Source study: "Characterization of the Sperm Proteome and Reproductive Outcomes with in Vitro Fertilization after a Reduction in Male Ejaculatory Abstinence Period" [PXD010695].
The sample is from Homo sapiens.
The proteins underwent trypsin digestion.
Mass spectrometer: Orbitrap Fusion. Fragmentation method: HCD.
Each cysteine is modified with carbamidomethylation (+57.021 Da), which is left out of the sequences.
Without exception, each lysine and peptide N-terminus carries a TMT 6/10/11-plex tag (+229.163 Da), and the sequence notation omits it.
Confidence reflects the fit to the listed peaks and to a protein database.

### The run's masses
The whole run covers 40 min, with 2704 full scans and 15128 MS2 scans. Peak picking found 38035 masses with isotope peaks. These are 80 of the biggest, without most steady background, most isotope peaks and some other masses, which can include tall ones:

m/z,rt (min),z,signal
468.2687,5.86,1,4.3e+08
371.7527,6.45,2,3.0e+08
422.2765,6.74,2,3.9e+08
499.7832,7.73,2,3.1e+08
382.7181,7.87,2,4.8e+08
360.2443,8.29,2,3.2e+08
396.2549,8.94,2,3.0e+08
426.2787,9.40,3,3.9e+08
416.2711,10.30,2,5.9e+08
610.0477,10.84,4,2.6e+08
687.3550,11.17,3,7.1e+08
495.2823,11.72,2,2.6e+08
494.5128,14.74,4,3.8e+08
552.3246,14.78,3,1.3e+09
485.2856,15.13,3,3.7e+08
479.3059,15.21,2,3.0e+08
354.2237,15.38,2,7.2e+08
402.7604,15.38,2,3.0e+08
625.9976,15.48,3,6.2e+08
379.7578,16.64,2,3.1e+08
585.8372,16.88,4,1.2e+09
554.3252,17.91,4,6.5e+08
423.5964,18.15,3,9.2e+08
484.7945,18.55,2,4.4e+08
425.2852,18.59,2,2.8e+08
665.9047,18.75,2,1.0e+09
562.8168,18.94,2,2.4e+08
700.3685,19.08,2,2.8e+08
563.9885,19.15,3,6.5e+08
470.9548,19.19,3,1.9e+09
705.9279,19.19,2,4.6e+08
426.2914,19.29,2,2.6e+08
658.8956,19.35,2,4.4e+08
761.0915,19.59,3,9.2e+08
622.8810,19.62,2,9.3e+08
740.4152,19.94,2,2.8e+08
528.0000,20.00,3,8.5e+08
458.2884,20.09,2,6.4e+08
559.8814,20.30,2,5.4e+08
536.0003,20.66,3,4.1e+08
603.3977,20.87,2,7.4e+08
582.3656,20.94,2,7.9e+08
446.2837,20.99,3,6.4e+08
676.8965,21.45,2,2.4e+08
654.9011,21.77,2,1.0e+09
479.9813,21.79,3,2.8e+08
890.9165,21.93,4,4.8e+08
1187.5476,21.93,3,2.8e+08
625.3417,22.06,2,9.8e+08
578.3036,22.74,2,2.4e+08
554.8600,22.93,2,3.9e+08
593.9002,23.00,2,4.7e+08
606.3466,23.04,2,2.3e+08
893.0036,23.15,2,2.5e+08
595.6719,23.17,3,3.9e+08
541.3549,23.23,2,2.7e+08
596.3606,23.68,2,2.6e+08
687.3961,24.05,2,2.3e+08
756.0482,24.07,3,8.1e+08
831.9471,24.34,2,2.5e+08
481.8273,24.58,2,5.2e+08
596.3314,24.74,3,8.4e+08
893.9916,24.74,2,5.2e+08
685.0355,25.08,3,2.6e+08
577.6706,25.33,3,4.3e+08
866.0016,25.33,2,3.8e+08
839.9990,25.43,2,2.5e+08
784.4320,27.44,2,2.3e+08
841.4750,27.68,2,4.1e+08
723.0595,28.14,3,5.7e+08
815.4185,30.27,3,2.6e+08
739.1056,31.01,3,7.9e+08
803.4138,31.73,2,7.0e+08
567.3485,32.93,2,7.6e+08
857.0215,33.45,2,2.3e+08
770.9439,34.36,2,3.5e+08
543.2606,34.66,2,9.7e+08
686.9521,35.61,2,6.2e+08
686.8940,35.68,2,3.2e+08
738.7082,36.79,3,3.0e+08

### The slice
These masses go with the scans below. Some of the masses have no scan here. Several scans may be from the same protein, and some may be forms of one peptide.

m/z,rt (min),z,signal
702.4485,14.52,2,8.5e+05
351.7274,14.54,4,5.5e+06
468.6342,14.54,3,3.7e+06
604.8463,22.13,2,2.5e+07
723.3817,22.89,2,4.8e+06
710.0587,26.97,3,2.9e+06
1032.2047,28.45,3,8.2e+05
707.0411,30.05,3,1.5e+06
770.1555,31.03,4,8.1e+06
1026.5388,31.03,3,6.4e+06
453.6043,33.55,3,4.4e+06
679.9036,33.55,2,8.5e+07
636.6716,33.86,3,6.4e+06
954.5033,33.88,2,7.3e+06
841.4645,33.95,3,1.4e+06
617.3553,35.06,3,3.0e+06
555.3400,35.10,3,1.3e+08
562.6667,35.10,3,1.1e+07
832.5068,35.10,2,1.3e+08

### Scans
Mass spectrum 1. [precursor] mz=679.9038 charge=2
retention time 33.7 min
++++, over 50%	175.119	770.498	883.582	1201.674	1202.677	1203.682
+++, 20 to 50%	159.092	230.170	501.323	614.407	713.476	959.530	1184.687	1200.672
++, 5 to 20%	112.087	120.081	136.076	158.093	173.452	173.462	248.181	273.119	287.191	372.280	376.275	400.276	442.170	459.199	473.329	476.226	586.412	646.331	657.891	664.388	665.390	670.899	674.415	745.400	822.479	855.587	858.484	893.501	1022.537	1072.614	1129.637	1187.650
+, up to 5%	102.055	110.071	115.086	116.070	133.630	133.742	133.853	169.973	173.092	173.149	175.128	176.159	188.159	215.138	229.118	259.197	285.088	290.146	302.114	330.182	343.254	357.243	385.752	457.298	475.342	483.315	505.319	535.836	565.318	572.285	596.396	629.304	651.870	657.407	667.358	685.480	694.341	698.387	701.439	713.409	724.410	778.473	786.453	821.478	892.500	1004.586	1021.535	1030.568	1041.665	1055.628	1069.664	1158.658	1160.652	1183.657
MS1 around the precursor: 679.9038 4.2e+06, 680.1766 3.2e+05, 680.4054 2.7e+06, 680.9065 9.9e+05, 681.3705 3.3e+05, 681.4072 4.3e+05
What each peak is: 175.119 = y_1+; 290.146 = y_2+; 476.226 = y_3+; 646.331 = y_5+; 745.400 = y_6+; 858.484 = y_7+; 959.530 = y_8+; 1072.614 = y_9+; 287.191 = b_1+; 400.276 = b_2+; 501.323 = b_3+; 614.407 = b_4+; 713.476 = b_5+; 770.498 = b_6+; 883.582 = b_7+; 1069.664 = b_8+; 1184.687 = b_9+; 158.093 = y_1-NH3+; 273.119 = y_2-NH3+; 459.199 = y_3-NH3+; 572.285 = y_4-NH3+; 629.304 = y_5-NH3+; 483.315 = b_3-H2O+; 596.396 = b_4-H2O+; 259.197 = a_1+; 372.280 = a_2+; 473.329 = a_3+; 586.412 = a_4+; 685.480 = a_5+; 855.587 = a_7+; 1041.665 = a_8+; 670.899 = prec-H2O++; 215.138 = internal-LT; 302.114 = internal-WD; 112.087 = imm(R-NH3); 159.092 = imm(W); 230.170 = whole tag
Potential peptides:
- GLTLVGLWDR	0.99
Protein: Nuclear pore membrane glycoprotein 210-like (NUP210L, Q5VU65)

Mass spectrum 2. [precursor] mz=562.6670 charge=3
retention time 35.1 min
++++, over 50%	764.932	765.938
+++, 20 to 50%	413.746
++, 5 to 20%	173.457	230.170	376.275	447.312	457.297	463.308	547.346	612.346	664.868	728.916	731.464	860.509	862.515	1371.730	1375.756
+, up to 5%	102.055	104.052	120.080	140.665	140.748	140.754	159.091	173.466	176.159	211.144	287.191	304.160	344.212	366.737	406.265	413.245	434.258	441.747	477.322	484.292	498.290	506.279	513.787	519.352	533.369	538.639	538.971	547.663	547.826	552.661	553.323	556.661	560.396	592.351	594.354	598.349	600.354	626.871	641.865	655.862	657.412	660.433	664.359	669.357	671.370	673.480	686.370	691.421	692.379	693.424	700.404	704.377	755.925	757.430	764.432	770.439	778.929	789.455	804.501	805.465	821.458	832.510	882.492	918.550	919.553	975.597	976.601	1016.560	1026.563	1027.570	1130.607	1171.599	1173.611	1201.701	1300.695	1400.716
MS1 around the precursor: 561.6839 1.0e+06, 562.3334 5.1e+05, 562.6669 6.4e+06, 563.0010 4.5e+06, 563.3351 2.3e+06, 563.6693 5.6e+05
What each peak is: 376.275 = y_1+; 463.308 = y_2+; 592.351 = y_3+; 691.421 = y_4+; 804.501 = y_5+; 1026.563 = y_7+; 513.787 = y_7++; 626.871 = y_9++; 700.404 = y_10++; 287.191 = b_1+; 434.258 = b_2+; 547.346 = b_3+; 660.433 = b_4+; 731.464 = b_5+; 882.492 = b_6+; 406.265 = a_2+; 519.352 = a_3+; 556.661 = prec-H2O+++; 102.055 = imm(E); 120.080 = imm(F); 230.170 = whole tag
Potential peptides:
- GFIIAEIVESK with a sodium ion in place of a proton (+21.982 Da); the site is not settled	0.40
- anything else	0.60
Protein: Protein-glutamine gamma-glutamyltransferase 4 (TGM4, P49221), if the peptide is right

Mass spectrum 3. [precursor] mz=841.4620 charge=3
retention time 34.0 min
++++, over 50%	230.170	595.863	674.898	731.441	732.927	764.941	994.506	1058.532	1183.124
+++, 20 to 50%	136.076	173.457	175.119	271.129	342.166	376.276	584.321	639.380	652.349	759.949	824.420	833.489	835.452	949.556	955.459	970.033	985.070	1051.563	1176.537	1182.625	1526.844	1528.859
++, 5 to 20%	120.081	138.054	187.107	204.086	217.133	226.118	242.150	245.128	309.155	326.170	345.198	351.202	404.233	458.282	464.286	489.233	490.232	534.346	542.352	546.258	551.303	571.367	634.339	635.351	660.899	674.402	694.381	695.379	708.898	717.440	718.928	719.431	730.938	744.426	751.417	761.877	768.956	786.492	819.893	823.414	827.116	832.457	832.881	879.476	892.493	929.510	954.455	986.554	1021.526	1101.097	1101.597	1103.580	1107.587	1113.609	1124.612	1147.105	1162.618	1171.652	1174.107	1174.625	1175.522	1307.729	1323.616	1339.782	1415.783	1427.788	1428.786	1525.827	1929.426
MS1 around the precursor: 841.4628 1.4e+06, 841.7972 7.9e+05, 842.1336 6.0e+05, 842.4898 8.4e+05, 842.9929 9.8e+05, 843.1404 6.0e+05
What each peak is: 175.119 = y_1+; 584.321 = y_4+; 1058.532 = y_8+; 1415.783 = y_9+; 1528.859 = y_10+; 764.941 = y_10++; 1103.580 = y_16++; 404.233 = b_2+; 551.303 = b_3+; 652.349 = b_4+; 751.417 = b_5+; 879.476 = b_6+; 994.506 = b_7+; 1107.587 = b_8+; 732.927 = b_9++; 970.033 = b_13++; 1051.563 = b_14++; 1101.097 = b_15++; 1174.625 = b_16++; 634.339 = b_4-H2O+; 835.452 = prec-H2O+++; 120.081 = imm(F); 136.076 = imm(Y); 230.170 = whole tag; 1101.597 = b_15++ isotope
Potential peptides:
- SSFTVQDLKPFTEYVFR	0.99
Protein: Interleukin-6 receptor subunit beta (IL6ST, P40189)

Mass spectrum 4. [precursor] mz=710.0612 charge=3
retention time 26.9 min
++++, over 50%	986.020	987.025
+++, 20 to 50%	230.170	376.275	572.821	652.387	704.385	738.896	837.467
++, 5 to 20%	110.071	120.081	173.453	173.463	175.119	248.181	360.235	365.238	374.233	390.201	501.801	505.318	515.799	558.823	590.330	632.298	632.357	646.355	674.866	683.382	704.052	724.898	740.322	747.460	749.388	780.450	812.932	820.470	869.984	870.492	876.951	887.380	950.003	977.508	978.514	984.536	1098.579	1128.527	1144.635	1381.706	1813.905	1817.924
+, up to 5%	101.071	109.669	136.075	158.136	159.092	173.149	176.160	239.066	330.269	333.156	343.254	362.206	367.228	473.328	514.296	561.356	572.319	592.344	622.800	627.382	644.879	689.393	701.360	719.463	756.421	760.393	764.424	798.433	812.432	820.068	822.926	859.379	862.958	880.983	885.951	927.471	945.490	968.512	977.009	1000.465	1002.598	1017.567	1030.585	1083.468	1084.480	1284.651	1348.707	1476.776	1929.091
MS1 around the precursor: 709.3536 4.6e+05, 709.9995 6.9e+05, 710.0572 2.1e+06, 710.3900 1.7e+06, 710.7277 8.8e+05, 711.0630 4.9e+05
What each peak is: 376.275 = y_1+; 505.318 = y_2+; 652.387 = y_3+; 780.450 = y_4+; 837.467 = y_5+; 984.536 = y_6+; 1098.579 = y_7+; 1284.651 = y_8+; 1381.706 = y_9+; 869.984 = y_10++; 390.201 = b_1+; 747.460 = b_2+; 374.233 = b_2++; 1030.585 = b_4+; 515.799 = b_4++; 1144.635 = b_5+; 572.821 = b_5++; 646.355 = b_6++; 674.866 = b_7++; 1476.776 = b_8+; 738.896 = b_8++; 812.432 = b_9++; 876.951 = b_10++; 362.206 = a_1+; 719.463 = a_2+; 1002.598 = a_4+; 704.052 = prec-H2O+++; 704.385 = prec-NH3+++; 333.156 = internal-FGQ; 101.071 = imm(Q); 120.081 = imm(F); 159.092 = imm(W); 230.170 = whole tag; 812.932 = b_9++ isotope; 870.492 = y_10++ isotope
Potential peptides:
- CKPWNFGQFEK	0.99
Protein: Protein-glutamine gamma-glutamyltransferase 4 (TGM4, P49221)

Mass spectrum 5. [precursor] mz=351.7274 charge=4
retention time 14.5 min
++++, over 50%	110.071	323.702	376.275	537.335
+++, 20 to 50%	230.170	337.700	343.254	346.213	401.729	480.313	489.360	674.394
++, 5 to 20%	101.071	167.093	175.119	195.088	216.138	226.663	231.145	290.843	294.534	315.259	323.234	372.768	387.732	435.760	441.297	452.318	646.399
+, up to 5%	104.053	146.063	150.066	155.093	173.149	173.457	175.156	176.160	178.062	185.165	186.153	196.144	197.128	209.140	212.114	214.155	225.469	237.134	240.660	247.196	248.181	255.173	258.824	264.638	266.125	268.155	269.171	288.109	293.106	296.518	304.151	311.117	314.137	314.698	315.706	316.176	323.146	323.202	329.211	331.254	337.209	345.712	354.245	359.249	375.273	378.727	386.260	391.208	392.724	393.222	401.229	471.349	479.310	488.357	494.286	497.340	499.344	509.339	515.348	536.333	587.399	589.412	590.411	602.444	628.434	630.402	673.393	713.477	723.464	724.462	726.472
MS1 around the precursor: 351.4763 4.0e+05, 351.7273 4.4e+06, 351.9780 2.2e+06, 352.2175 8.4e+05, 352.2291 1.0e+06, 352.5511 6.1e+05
What each peak is: 376.275 = y_1+; 489.360 = y_2+; 602.444 = y_3+; 343.254 = b_1+; 480.313 = b_2+; 240.660 = b_2++; 537.335 = b_3+; 269.171 = b_3++; 674.394 = b_4+; 337.700 = b_4++; 225.469 = b_4+++; 401.729 = b_5++; 268.155 = b_5+++; 359.249 = y_1-NH3+; 471.349 = y_2-H2O+; 713.477 = y_4-NH3+; 392.724 = b_5-H2O++; 315.259 = a_1+; 452.318 = a_2+; 509.339 = a_3+; 646.399 = a_4+; 167.093 = internal-HG-CO; 195.088 = internal-HG; 266.125 = internal-HQ; 323.146 = internal-GHQ; 101.071 = imm(Q); 110.071 = imm(H); 230.170 = whole tag
Potential peptides:
- LHGHQILK	0.99
Protein: Nuclear pore membrane glycoprotein 210-like (NUP210L, Q5VU65)

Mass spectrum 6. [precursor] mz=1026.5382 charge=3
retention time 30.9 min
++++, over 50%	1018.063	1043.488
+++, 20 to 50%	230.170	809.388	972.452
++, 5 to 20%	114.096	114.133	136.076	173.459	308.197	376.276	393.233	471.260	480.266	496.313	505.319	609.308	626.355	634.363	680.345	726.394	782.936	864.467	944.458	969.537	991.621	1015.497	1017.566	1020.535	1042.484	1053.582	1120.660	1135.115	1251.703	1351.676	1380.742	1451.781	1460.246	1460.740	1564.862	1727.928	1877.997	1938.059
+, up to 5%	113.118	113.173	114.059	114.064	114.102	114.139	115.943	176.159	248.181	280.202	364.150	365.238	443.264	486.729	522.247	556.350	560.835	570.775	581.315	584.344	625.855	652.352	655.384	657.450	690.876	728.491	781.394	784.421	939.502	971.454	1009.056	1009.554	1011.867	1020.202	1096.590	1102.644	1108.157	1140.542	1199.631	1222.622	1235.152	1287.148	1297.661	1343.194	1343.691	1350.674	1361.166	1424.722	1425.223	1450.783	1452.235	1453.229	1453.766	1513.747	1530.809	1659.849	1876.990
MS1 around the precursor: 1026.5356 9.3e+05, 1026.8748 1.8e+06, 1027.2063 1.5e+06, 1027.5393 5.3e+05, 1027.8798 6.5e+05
What each peak is: 376.276 = y_1+; 505.319 = y_2+; 634.363 = y_3+; 991.621 = y_4+; 496.313 = y_4++; 1120.660 = y_5+; 560.835 = y_5++; 1251.703 = y_6+; 626.355 = y_6++; 1380.742 = y_7+; 690.876 = y_7++; 1451.781 = y_8+; 726.394 = y_8++; 1564.862 = y_9+; 782.936 = y_9++; 1727.928 = y_10+; 864.467 = y_10++; 1938.059 = y_12+; 969.537 = y_12++; 1018.063 = y_13++; 1053.582 = y_14++; 1135.115 = y_15++; 1199.631 = y_16++; 1235.152 = y_17++; 1343.194 = y_19++; 393.233 = b_1+; 480.266 = b_2+; 609.308 = b_3+; 680.345 = b_4+; 809.388 = b_5+; 972.452 = b_6+; 1043.488 = b_7+; 1140.542 = b_8+; 1350.674 = b_10+; 1513.747 = b_11+; 1222.622 = b_17++; 1287.148 = b_18++; 1351.676 = b_19++; 1102.644 = y_5-H2O+; 1009.056 = y_13-H2O++; 1009.554 = y_13-NH3++; 365.238 = a_1+; 581.315 = a_3+; 652.352 = a_4+; 781.394 = a_5+; 944.458 = a_6+; 1015.497 = a_7+; 1020.535 = prec-H2O+++; 308.197 = internal-PPI; 364.150 = internal-AEY; 471.260 = internal-PPIY; 584.344 = internal-PPIYI; 655.384 = internal-PPIYIA; 136.076 = imm(Y); 230.170 = whole tag; 1343.691 = y_19++ isotope
Potential peptides:
- YSEAEYAPPIYIAEMEKEEK	0.99
Protein: Nuclear pore membrane glycoprotein 210-like (NUP210L, Q5VU65)

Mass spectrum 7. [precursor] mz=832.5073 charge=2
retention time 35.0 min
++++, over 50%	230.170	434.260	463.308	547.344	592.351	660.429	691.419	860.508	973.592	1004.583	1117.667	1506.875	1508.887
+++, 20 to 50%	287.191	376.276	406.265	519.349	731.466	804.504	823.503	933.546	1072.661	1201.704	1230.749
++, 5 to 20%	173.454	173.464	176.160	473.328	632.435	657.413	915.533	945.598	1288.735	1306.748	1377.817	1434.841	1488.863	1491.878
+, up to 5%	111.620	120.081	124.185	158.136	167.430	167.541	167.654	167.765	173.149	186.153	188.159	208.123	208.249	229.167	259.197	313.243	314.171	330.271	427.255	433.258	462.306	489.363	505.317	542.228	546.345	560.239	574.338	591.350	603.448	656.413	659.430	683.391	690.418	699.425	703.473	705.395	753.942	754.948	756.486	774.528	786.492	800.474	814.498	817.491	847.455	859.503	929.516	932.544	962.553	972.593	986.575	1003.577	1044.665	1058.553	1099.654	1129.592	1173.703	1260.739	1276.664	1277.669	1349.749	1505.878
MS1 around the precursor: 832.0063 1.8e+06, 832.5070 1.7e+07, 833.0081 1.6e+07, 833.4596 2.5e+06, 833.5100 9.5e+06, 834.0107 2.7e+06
What each peak is: 376.276 = y_1+; 463.308 = y_2+; 592.351 = y_3+; 691.419 = y_4+; 804.504 = y_5+; 933.546 = y_6+; 1004.583 = y_7+; 1117.667 = y_8+; 1230.749 = y_9+; 1377.817 = y_10+; 287.191 = b_1+; 434.260 = b_2+; 547.344 = b_3+; 660.429 = b_4+; 731.466 = b_5+; 860.508 = b_6+; 973.592 = b_7+; 1072.661 = b_8+; 1201.704 = b_9+; 1288.735 = b_10+; 574.338 = y_3-H2O+; 786.492 = y_5-H2O+; 915.533 = y_6-H2O+; 986.575 = y_7-H2O+; 1099.654 = y_8-H2O+; 259.197 = a_1+; 406.265 = a_2+; 519.349 = a_3+; 632.435 = a_4+; 703.473 = a_5+; 945.598 = a_7+; 1044.665 = a_8+; 1173.703 = a_9+; 1260.739 = a_10+; 823.503 = prec-H2O++; 314.171 = internal-IAE; 427.255 = internal-IIAE; 120.081 = imm(F); 230.170 = whole tag
Potential peptides:
- GFIIAEIVESK	0.99
Protein: Protein-glutamine gamma-glutamyltransferase 4 (TGM4, P49221)

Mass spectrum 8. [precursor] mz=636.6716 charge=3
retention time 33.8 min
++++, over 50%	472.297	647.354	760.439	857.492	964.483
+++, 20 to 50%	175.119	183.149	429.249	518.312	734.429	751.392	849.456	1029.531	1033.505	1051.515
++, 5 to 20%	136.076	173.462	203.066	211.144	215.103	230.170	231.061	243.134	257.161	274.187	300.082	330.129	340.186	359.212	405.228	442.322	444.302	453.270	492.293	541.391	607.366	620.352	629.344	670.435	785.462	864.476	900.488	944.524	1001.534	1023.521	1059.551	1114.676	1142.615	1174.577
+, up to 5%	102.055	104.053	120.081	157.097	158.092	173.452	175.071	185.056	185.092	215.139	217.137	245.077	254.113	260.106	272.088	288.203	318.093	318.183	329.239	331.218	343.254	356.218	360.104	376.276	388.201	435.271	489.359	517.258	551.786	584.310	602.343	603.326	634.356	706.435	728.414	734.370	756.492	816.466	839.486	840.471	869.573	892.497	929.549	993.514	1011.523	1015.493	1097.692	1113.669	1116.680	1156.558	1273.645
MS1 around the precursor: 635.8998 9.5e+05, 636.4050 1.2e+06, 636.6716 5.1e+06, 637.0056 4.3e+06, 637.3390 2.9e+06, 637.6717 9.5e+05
What each peak is: 175.119 = y_1+; 274.187 = y_2+; 405.228 = y_3+; 518.312 = y_4+; 647.354 = y_5+; 760.439 = y_6+; 857.492 = y_7+; 429.249 = y_7++; 944.524 = y_8+; 1059.551 = y_9+; 1174.577 = y_10+; 1273.645 = y_11+; 359.212 = b_1+; 472.297 = b_2+; 734.429 = b_4+; 849.456 = b_5+; 964.483 = b_6+; 1051.515 = b_7+; 158.092 = y_1-NH3+; 257.161 = y_2-NH3+; 388.201 = y_3-NH3+; 629.344 = y_5-H2O+; 839.486 = y_7-H2O+; 840.471 = y_7-NH3+; 1156.558 = y_10-H2O+; 1033.505 = b_7-H2O+; 331.218 = a_1+; 444.302 = a_2+; 607.366 = a_3+; 706.435 = a_4+; 1023.521 = a_7+; 157.097 = internal-SP-CO; 175.071 = internal-DS-CO; 183.149 = internal-PL-CO; 185.056 = internal-DS-H2O; 185.092 = internal-SP; 203.066 = internal-DS; 211.144 = internal-PL; 215.103 = internal-VD; 215.139 = internal-LE-CO; 231.061 = internal-DD; 243.134 = internal-LE; 300.082 = internal-DDS-H2O; 318.093 = internal-DDS; 330.129 = internal-VDD; 340.186 = internal-PLE; 356.218 = internal-LEL; 453.270 = internal-PLEL; 584.310 = internal-PLELM; 102.055 = imm(E); 104.053 = imm(M); 136.076 = imm(Y); 230.170 = whole tag
Potential peptides:
- ELYVDDSPLELMVR	0.99
Protein: Nuclear pore membrane glycoprotein 210-like (NUP210L, Q5VU65)

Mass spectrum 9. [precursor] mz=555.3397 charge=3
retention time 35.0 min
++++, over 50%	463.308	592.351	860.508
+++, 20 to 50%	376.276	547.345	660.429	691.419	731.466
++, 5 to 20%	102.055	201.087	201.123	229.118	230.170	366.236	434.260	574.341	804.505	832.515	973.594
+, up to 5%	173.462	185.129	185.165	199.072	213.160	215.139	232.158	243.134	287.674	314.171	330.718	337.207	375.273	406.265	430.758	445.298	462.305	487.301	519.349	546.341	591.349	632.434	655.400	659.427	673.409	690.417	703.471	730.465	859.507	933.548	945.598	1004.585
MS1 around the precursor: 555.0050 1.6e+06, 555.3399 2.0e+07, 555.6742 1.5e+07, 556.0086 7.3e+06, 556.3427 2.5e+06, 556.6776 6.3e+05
Same neutral mass as scan 7, at another charge and at about the same time. Shared peaks include scan 7's b_7+, y_1+, y_2+, y_3+, y_4+, y_5+, y_6+ and y_7+.
What each peak is: 376.276 = y_1+; 463.308 = y_2+; 232.158 = y_2++; 592.351 = y_3+; 691.419 = y_4+; 804.505 = y_5+; 933.548 = y_6+; 1004.585 = y_7+; 434.260 = b_2+; 547.345 = b_3+; 660.429 = b_4+; 731.466 = b_5+; 860.508 = b_6+; 973.594 = b_7+; 445.298 = y_2-H2O+; 574.341 = y_3-H2O+; 287.674 = y_3-H2O++; 673.409 = y_4-H2O+; 337.207 = y_4-H2O++; 406.265 = a_2+; 519.349 = a_3+; 632.434 = a_4+; 703.471 = a_5+; 832.515 = a_6+; 945.598 = a_7+; 185.129 = internal-IA; 185.165 = internal-IV-CO; 201.087 = internal-AE; 201.123 = internal-VE-CO; 213.160 = internal-IV; 215.139 = internal-EI-CO; 229.118 = internal-VE; 243.134 = internal-EI; 314.171 = internal-IAE; 102.055 = imm(E); 230.170 = whole tag
Potential peptides:
- GFIIAEIVESK	0.99
Protein: Protein-glutamine gamma-glutamyltransferase 4 (TGM4, P49221)

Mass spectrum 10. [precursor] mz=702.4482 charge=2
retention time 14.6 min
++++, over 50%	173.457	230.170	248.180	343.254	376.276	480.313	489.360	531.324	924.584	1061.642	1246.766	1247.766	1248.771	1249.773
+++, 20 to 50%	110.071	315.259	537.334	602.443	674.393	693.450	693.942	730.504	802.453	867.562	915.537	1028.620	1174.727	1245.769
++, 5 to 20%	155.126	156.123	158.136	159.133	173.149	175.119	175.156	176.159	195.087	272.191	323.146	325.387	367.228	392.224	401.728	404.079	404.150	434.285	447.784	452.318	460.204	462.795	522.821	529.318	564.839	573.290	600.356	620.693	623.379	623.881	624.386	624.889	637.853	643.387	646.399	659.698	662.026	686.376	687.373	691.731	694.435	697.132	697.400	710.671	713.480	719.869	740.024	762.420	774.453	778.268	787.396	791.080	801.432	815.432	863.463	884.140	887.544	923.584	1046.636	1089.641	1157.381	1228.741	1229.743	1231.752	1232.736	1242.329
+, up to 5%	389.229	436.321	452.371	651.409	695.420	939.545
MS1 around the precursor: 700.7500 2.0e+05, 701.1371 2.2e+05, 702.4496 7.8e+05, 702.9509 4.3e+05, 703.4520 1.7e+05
The same neutral mass as scan 5, at another charge and at about the same time. Shared peaks include that scan's b_1+, b_2+, b_3+, b_4+, b_5++, y_1+, y_2+ and y_3+.
What each peak is: 376.276 = y_1+; 489.360 = y_2+; 602.443 = y_3+; 730.504 = y_4+; 867.562 = y_5+; 434.285 = y_5++; 924.584 = y_6+; 462.795 = y_6++; 1061.642 = y_7+; 531.324 = y_7++; 343.254 = b_1+; 480.313 = b_2+; 537.334 = b_3+; 674.393 = b_4+; 802.453 = b_5+; 401.728 = b_5++; 915.537 = b_6+; 1028.620 = b_7+; 713.480 = y_4-NH3+; 315.259 = a_1+; 452.318 = a_2+; 646.399 = a_4+; 774.453 = a_5+; 887.544 = a_6+; 195.087 = internal-HG; 323.146 = internal-GHQ; 460.204 = internal-HGHQ; 110.071 = imm(H); 230.170 = whole tag
Potential peptides:
- LHGHQILK	0.99
Protein: Nuclear pore membrane glycoprotein 210-like (NUP210L, Q5VU65)

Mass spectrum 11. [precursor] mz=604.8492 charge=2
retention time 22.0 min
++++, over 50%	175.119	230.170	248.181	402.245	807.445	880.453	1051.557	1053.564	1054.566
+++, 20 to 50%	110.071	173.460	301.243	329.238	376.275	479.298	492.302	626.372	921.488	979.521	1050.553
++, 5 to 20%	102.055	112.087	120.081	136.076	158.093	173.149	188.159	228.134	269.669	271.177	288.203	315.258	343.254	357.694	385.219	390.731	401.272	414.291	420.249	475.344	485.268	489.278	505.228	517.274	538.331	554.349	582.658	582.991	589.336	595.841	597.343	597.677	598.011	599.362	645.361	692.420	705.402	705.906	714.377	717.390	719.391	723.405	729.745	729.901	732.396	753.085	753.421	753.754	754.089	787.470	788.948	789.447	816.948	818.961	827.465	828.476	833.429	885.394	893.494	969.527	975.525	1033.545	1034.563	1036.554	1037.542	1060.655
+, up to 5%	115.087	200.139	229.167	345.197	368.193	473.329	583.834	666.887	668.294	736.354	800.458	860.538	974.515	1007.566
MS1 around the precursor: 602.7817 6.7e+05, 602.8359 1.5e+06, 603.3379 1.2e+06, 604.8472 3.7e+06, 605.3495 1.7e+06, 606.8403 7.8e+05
What each peak is: 175.119 = y_1+; 288.203 = y_2+; 402.245 = y_3+; 517.274 = y_4+; 717.390 = y_6+; 880.453 = y_7+; 329.238 = b_1+; 492.302 = b_2+; 692.420 = b_4+; 807.445 = b_5+; 921.488 = b_6+; 1034.563 = b_7+; 158.093 = y_1-NH3+; 271.177 = y_2-NH3+; 385.219 = y_3-NH3+; 301.243 = a_1+; 893.494 = a_6+; 595.841 = prec-H2O++; 112.087 = imm(R-NH3); 136.076 = imm(Y); 230.170 = whole tag
Potential peptides:
- VYISDNLR	0.90
Protein: Nuclear pore membrane glycoprotein 210-like (NUP210L, Q5VU65)

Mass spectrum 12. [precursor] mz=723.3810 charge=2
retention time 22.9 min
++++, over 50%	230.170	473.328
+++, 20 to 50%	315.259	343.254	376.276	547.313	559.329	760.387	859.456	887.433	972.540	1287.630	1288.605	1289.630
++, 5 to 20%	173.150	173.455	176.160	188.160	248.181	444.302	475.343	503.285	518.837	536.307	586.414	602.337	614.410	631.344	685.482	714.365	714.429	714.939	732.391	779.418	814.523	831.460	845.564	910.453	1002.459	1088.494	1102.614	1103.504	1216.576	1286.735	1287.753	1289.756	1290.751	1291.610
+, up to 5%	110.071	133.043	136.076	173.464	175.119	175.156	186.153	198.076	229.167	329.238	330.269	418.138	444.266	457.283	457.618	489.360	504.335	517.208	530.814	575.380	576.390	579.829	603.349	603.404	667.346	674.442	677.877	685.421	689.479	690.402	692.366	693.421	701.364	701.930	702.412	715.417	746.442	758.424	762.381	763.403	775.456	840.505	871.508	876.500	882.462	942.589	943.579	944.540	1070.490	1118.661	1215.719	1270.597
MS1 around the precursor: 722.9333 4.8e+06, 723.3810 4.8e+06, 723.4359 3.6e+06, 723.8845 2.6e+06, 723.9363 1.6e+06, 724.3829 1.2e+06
What each peak is: 376.276 = y_1+; 536.307 = y_2+; 667.346 = y_3+; 887.433 = y_5+; 1002.459 = y_6+; 1103.504 = y_7+; 343.254 = b_1+; 444.302 = b_2+; 559.329 = b_3+; 779.418 = b_5+; 910.453 = b_6+; 1070.490 = b_7+; 315.259 = a_1+; 882.462 = a_6+; 133.043 = imm(C(cam)); 136.076 = imm(Y); 230.170 = whole tag
Potential peptides:
- LTDYGMCK	0.98
Protein: Protein kinase C iota type (PRKCI, P41743) (or a close relative)
Apparently also in the isolation window: ICQEVLPK/2 at m/z 722.93, with 473.328 = y_2+; 503.285 = b_2+; 586.414 = y_3+; 631.344 = b_3+; 685.482 = y_4+; 760.387 = b_4+; 814.523 = y_5+; 859.456 = b_5+; 942.589 = y_6+; 972.540 = b_6+; 1102.614 = y_7+

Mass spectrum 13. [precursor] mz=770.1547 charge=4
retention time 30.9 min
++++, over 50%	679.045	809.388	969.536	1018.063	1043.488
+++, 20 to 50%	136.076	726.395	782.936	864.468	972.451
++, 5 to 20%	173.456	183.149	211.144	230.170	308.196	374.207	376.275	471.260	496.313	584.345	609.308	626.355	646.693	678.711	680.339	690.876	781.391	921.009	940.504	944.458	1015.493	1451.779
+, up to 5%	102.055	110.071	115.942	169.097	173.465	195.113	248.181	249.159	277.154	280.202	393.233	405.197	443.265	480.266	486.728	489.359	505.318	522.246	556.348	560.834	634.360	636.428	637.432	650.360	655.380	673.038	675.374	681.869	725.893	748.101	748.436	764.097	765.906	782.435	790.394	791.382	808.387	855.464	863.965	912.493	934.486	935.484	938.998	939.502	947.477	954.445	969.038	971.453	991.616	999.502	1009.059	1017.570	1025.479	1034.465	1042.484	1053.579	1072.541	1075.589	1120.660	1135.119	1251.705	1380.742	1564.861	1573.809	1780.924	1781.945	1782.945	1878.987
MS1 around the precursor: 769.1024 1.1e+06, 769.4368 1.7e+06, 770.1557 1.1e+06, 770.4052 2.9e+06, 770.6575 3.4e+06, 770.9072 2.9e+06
The same neutral mass as scan 6, at another charge and at about the same time. The peaks in common include that scan's y_8++, y_9+, y_9++, y_10++, y_12++, y_13++, y_14++ and y_15++.
What each peak is: 376.275 = y_1+; 505.318 = y_2+; 634.360 = y_3+; 991.616 = y_4+; 496.313 = y_4++; 1120.660 = y_5+; 560.834 = y_5++; 1251.705 = y_6+; 626.355 = y_6++; 1380.742 = y_7+; 690.876 = y_7++; 1451.779 = y_8+; 726.395 = y_8++; 1564.861 = y_9+; 782.936 = y_9++; 864.468 = y_10++; 921.009 = y_11++; 969.536 = y_12++; 646.693 = y_12+++; 1018.063 = y_13++; 679.045 = y_13+++; 1053.579 = y_14++; 1135.119 = y_15++; 393.233 = b_1+; 480.266 = b_2+; 609.308 = b_3+; 680.339 = b_4+; 809.388 = b_5+; 972.451 = b_6+; 1043.488 = b_7+; 681.869 = y_7-H2O++; 855.464 = y_10-H2O++; 912.493 = y_11-NH3++; 1009.059 = y_13-H2O++; 791.382 = b_5-H2O+; 954.445 = b_6-H2O+; 1025.479 = b_7-H2O+; 781.391 = a_5+; 944.458 = a_6+; 1015.493 = a_7+; 765.906 = prec-NH3++++; 169.097 = internal-AP; 183.149 = internal-PI-CO; 195.113 = internal-PP; 211.144 = internal-PI; 249.159 = internal-IY-CO; 277.154 = internal-IY; 308.196 = internal-PPI; 374.207 = internal-PIY; 471.260 = internal-PPIY; 584.345 = internal-PPIYI; 655.380 = internal-PPIYIA; 102.055 = imm(E); 136.076 = imm(Y); 230.170 = whole tag
Potential peptides:
- YSEAEYAPPIYIAEMEKEEK	0.99
Protein: Nuclear pore membrane glycoprotein 210-like (NUP210L, Q5VU65)

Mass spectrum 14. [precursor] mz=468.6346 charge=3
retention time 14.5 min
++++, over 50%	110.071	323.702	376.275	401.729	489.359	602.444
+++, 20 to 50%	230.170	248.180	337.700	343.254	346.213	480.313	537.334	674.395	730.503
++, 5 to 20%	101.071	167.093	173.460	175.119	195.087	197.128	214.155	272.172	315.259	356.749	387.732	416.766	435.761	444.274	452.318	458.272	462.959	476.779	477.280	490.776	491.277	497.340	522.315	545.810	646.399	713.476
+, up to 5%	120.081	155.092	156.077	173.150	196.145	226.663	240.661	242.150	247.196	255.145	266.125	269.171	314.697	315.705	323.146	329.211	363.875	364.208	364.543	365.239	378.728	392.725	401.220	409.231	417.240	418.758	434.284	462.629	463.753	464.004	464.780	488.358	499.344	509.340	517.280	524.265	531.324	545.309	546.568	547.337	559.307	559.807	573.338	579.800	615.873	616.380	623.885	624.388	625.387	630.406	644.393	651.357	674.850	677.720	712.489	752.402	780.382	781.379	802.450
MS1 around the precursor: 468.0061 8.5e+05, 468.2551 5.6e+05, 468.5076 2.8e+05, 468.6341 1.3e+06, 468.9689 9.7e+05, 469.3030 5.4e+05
The same neutral mass as scan 10, in a different charge state and at about the same time. Shared peaks include scan 10's b_5+, b_5++, y_1+, y_2+, y_3+, y_4+, y_5++ and y_7++.
What each peak is: 376.275 = y_1+; 489.359 = y_2+; 602.444 = y_3+; 730.503 = y_4+; 434.284 = y_5++; 531.324 = y_7++; 343.254 = b_1+; 480.313 = b_2+; 240.661 = b_2++; 537.334 = b_3+; 269.171 = b_3++; 674.395 = b_4+; 337.700 = b_4++; 802.450 = b_5+; 401.729 = b_5++; 458.272 = b_6++; 712.489 = y_4-H2O+; 713.476 = y_4-NH3+; 392.725 = b_5-H2O++; 315.259 = a_1+; 452.318 = a_2+; 509.340 = a_3+; 646.399 = a_4+; 462.629 = prec-H2O+++; 462.959 = prec-NH3+++; 167.093 = internal-HG-CO; 195.087 = internal-HG; 214.155 = internal-QI-CO; 242.150 = internal-QI; 266.125 = internal-HQ; 323.146 = internal-GHQ; 101.071 = imm(Q); 110.071 = imm(H); 230.170 = whole tag
Potential peptides:
- LHGHQILK	0.99
Protein: Nuclear pore membrane glycoprotein 210-like (NUP210L, Q5VU65)

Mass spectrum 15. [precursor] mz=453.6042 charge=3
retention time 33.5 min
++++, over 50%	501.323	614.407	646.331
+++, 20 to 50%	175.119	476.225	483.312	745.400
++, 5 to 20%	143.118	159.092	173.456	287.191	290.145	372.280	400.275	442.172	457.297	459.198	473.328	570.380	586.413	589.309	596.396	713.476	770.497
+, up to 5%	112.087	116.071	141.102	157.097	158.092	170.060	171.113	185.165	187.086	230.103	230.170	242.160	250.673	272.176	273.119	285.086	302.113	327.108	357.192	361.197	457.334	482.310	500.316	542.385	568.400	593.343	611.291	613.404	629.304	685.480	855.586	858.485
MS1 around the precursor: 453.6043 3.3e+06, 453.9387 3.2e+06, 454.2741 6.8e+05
Same neutral mass as scan 1, at another charge and at about the same time. Shared peaks include that scan's b_5+, b_6+, y_1+, y_2+, y_3+, y_5+, y_6+ and y_7+.
What each peak is: 175.119 = y_1+; 290.145 = y_2+; 476.225 = y_3+; 589.309 = y_4+; 646.331 = y_5+; 745.400 = y_6+; 858.485 = y_7+; 287.191 = b_1+; 400.275 = b_2+; 501.323 = b_3+; 614.407 = b_4+; 713.476 = b_5+; 770.497 = b_6+; 158.092 = y_1-NH3+; 273.119 = y_2-NH3+; 459.198 = y_3-NH3+; 230.103 = y_3-NH3++; 629.304 = y_5-NH3+; 483.312 = b_3-H2O+; 596.396 = b_4-H2O+; 372.280 = a_2+; 473.328 = a_3+; 586.413 = a_4+; 685.480 = a_5+; 143.118 = internal-GL-CO; 157.097 = internal-VG; 171.113 = internal-GL; 302.113 = internal-WD; 357.192 = internal-GLW; 112.087 = imm(R-NH3); 159.092 = imm(W); 230.170 = whole tag
Potential peptides:
- GLTLVGLWDR	0.99
Protein: Nuclear pore membrane glycoprotein 210-like (NUP210L, Q5VU65)

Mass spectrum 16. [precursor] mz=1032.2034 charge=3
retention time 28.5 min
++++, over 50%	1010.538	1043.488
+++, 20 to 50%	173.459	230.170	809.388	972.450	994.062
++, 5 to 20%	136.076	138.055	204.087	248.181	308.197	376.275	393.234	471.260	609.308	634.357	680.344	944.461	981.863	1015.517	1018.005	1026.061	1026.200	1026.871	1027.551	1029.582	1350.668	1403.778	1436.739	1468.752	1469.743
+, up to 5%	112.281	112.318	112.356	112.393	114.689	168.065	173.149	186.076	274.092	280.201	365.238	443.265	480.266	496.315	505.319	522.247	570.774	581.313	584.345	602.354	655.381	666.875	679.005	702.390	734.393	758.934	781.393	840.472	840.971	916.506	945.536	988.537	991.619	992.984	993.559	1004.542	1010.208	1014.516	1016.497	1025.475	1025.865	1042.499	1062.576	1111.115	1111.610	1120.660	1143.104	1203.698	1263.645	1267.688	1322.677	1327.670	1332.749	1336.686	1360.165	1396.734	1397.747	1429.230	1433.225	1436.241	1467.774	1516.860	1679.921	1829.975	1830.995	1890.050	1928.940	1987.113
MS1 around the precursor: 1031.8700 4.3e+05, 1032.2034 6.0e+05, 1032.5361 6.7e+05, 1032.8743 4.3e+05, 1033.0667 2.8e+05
What each peak is: 376.275 = y_1+; 505.319 = y_2+; 634.357 = y_3+; 991.619 = y_4+; 496.315 = y_4++; 1120.660 = y_5+; 1267.688 = y_6+; 1396.734 = y_7+; 1467.774 = y_8+; 734.393 = y_8++; 1026.061 = y_13++; 1143.104 = y_15++; 393.234 = b_1+; 480.266 = b_2+; 609.308 = b_3+; 680.344 = b_4+; 809.388 = b_5+; 972.450 = b_6+; 1043.488 = b_7+; 1350.668 = b_10+; 1203.698 = y_6-CH4SO+; 1403.778 = y_8-CH4SO+; 702.390 = y_8-CH4SO++; 1516.860 = y_9-CH4SO+; 1679.921 = y_10-CH4SO+; 1890.050 = y_12-CH4SO+; 1987.113 = y_13-CH4SO+; 994.062 = y_13-CH4SO++; 1111.115 = y_15-CH4SO++; 1025.475 = b_7-H2O+; 365.238 = a_1+; 581.313 = a_3+; 781.393 = a_5+; 944.461 = a_6+; 1322.677 = a_10+; 1010.538 = prec-CH4SO+++; 1025.865 = prec-H2O+++; 1026.200 = prec-NH3+++; 308.197 = internal-PPI; 471.260 = internal-PPIY; 584.345 = internal-PPIYI; 655.381 = internal-PPIYIA; 136.076 = imm(Y); 230.170 = whole tag; 1111.610 = y_15-CH4SO++ isotope; 1397.747 = y_7+ isotope
Potential peptides:
- YSEAEYAPPIYIAEM(+15.99)EKEEK with an M+1 precursor	0.99
Protein: Nuclear pore membrane glycoprotein 210-like (NUP210L, Q5VU65)

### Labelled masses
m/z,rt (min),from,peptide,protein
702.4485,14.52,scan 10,LHGHQILK,NUP210L
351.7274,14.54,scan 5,LHGHQILK,NUP210L
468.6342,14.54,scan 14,LHGHQILK,NUP210L
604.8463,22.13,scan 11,VYISDNLR,NUP210L
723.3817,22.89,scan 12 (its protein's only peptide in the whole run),LTDYGMCK,PRKCI (or a close relative) (rests on one peptide)
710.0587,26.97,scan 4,CKPWNFGQFEK,TGM4
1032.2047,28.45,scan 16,YSEAEYAPPIYIAEM(+15.99)EKEEK with an M+1 precursor,NUP210L
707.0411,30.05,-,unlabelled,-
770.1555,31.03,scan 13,YSEAEYAPPIYIAEMEKEEK,NUP210L
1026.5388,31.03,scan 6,YSEAEYAPPIYIAEMEKEEK,NUP210L
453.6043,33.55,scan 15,GLTLVGLWDR,NUP210L
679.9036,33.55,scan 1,GLTLVGLWDR,NUP210L
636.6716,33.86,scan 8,ELYVDDSPLELMVR,NUP210L
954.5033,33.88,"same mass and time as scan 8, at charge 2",ELYVDDSPLELMVR,NUP210L
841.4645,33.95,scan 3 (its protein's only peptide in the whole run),SSFTVQDLKPFTEYVFR,IL6ST (rests on one peptide)
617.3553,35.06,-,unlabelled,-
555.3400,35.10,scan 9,GFIIAEIVESK,TGM4
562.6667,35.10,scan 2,GFIIAEIVESK with a sodium ion in place of a proton (+21.982 Da); the site is not settled (only a guess),"TGM4, if the peptide is right"
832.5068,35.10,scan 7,GFIIAEIVESK,TGM4

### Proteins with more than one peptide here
- Scans 1, 5, 6, 8, 10, 11, 13, 14, 15 and 16: 5 peptides of Nuclear pore membrane glycoprotein 210-like (NUP210L, Q5VU65). These scans cover residues 139-152, 193-212, 391-398, 850-857 and 1456-1465 of its 1888 residues.
- Scans 4, 7 and 9: 2 peptides of Protein-glutamine gamma-glutamyltransferase 4 (TGM4, P49221). These scans cover residues 176-186 and 563-573 of its 684 residues. Scan 2 may belong here too.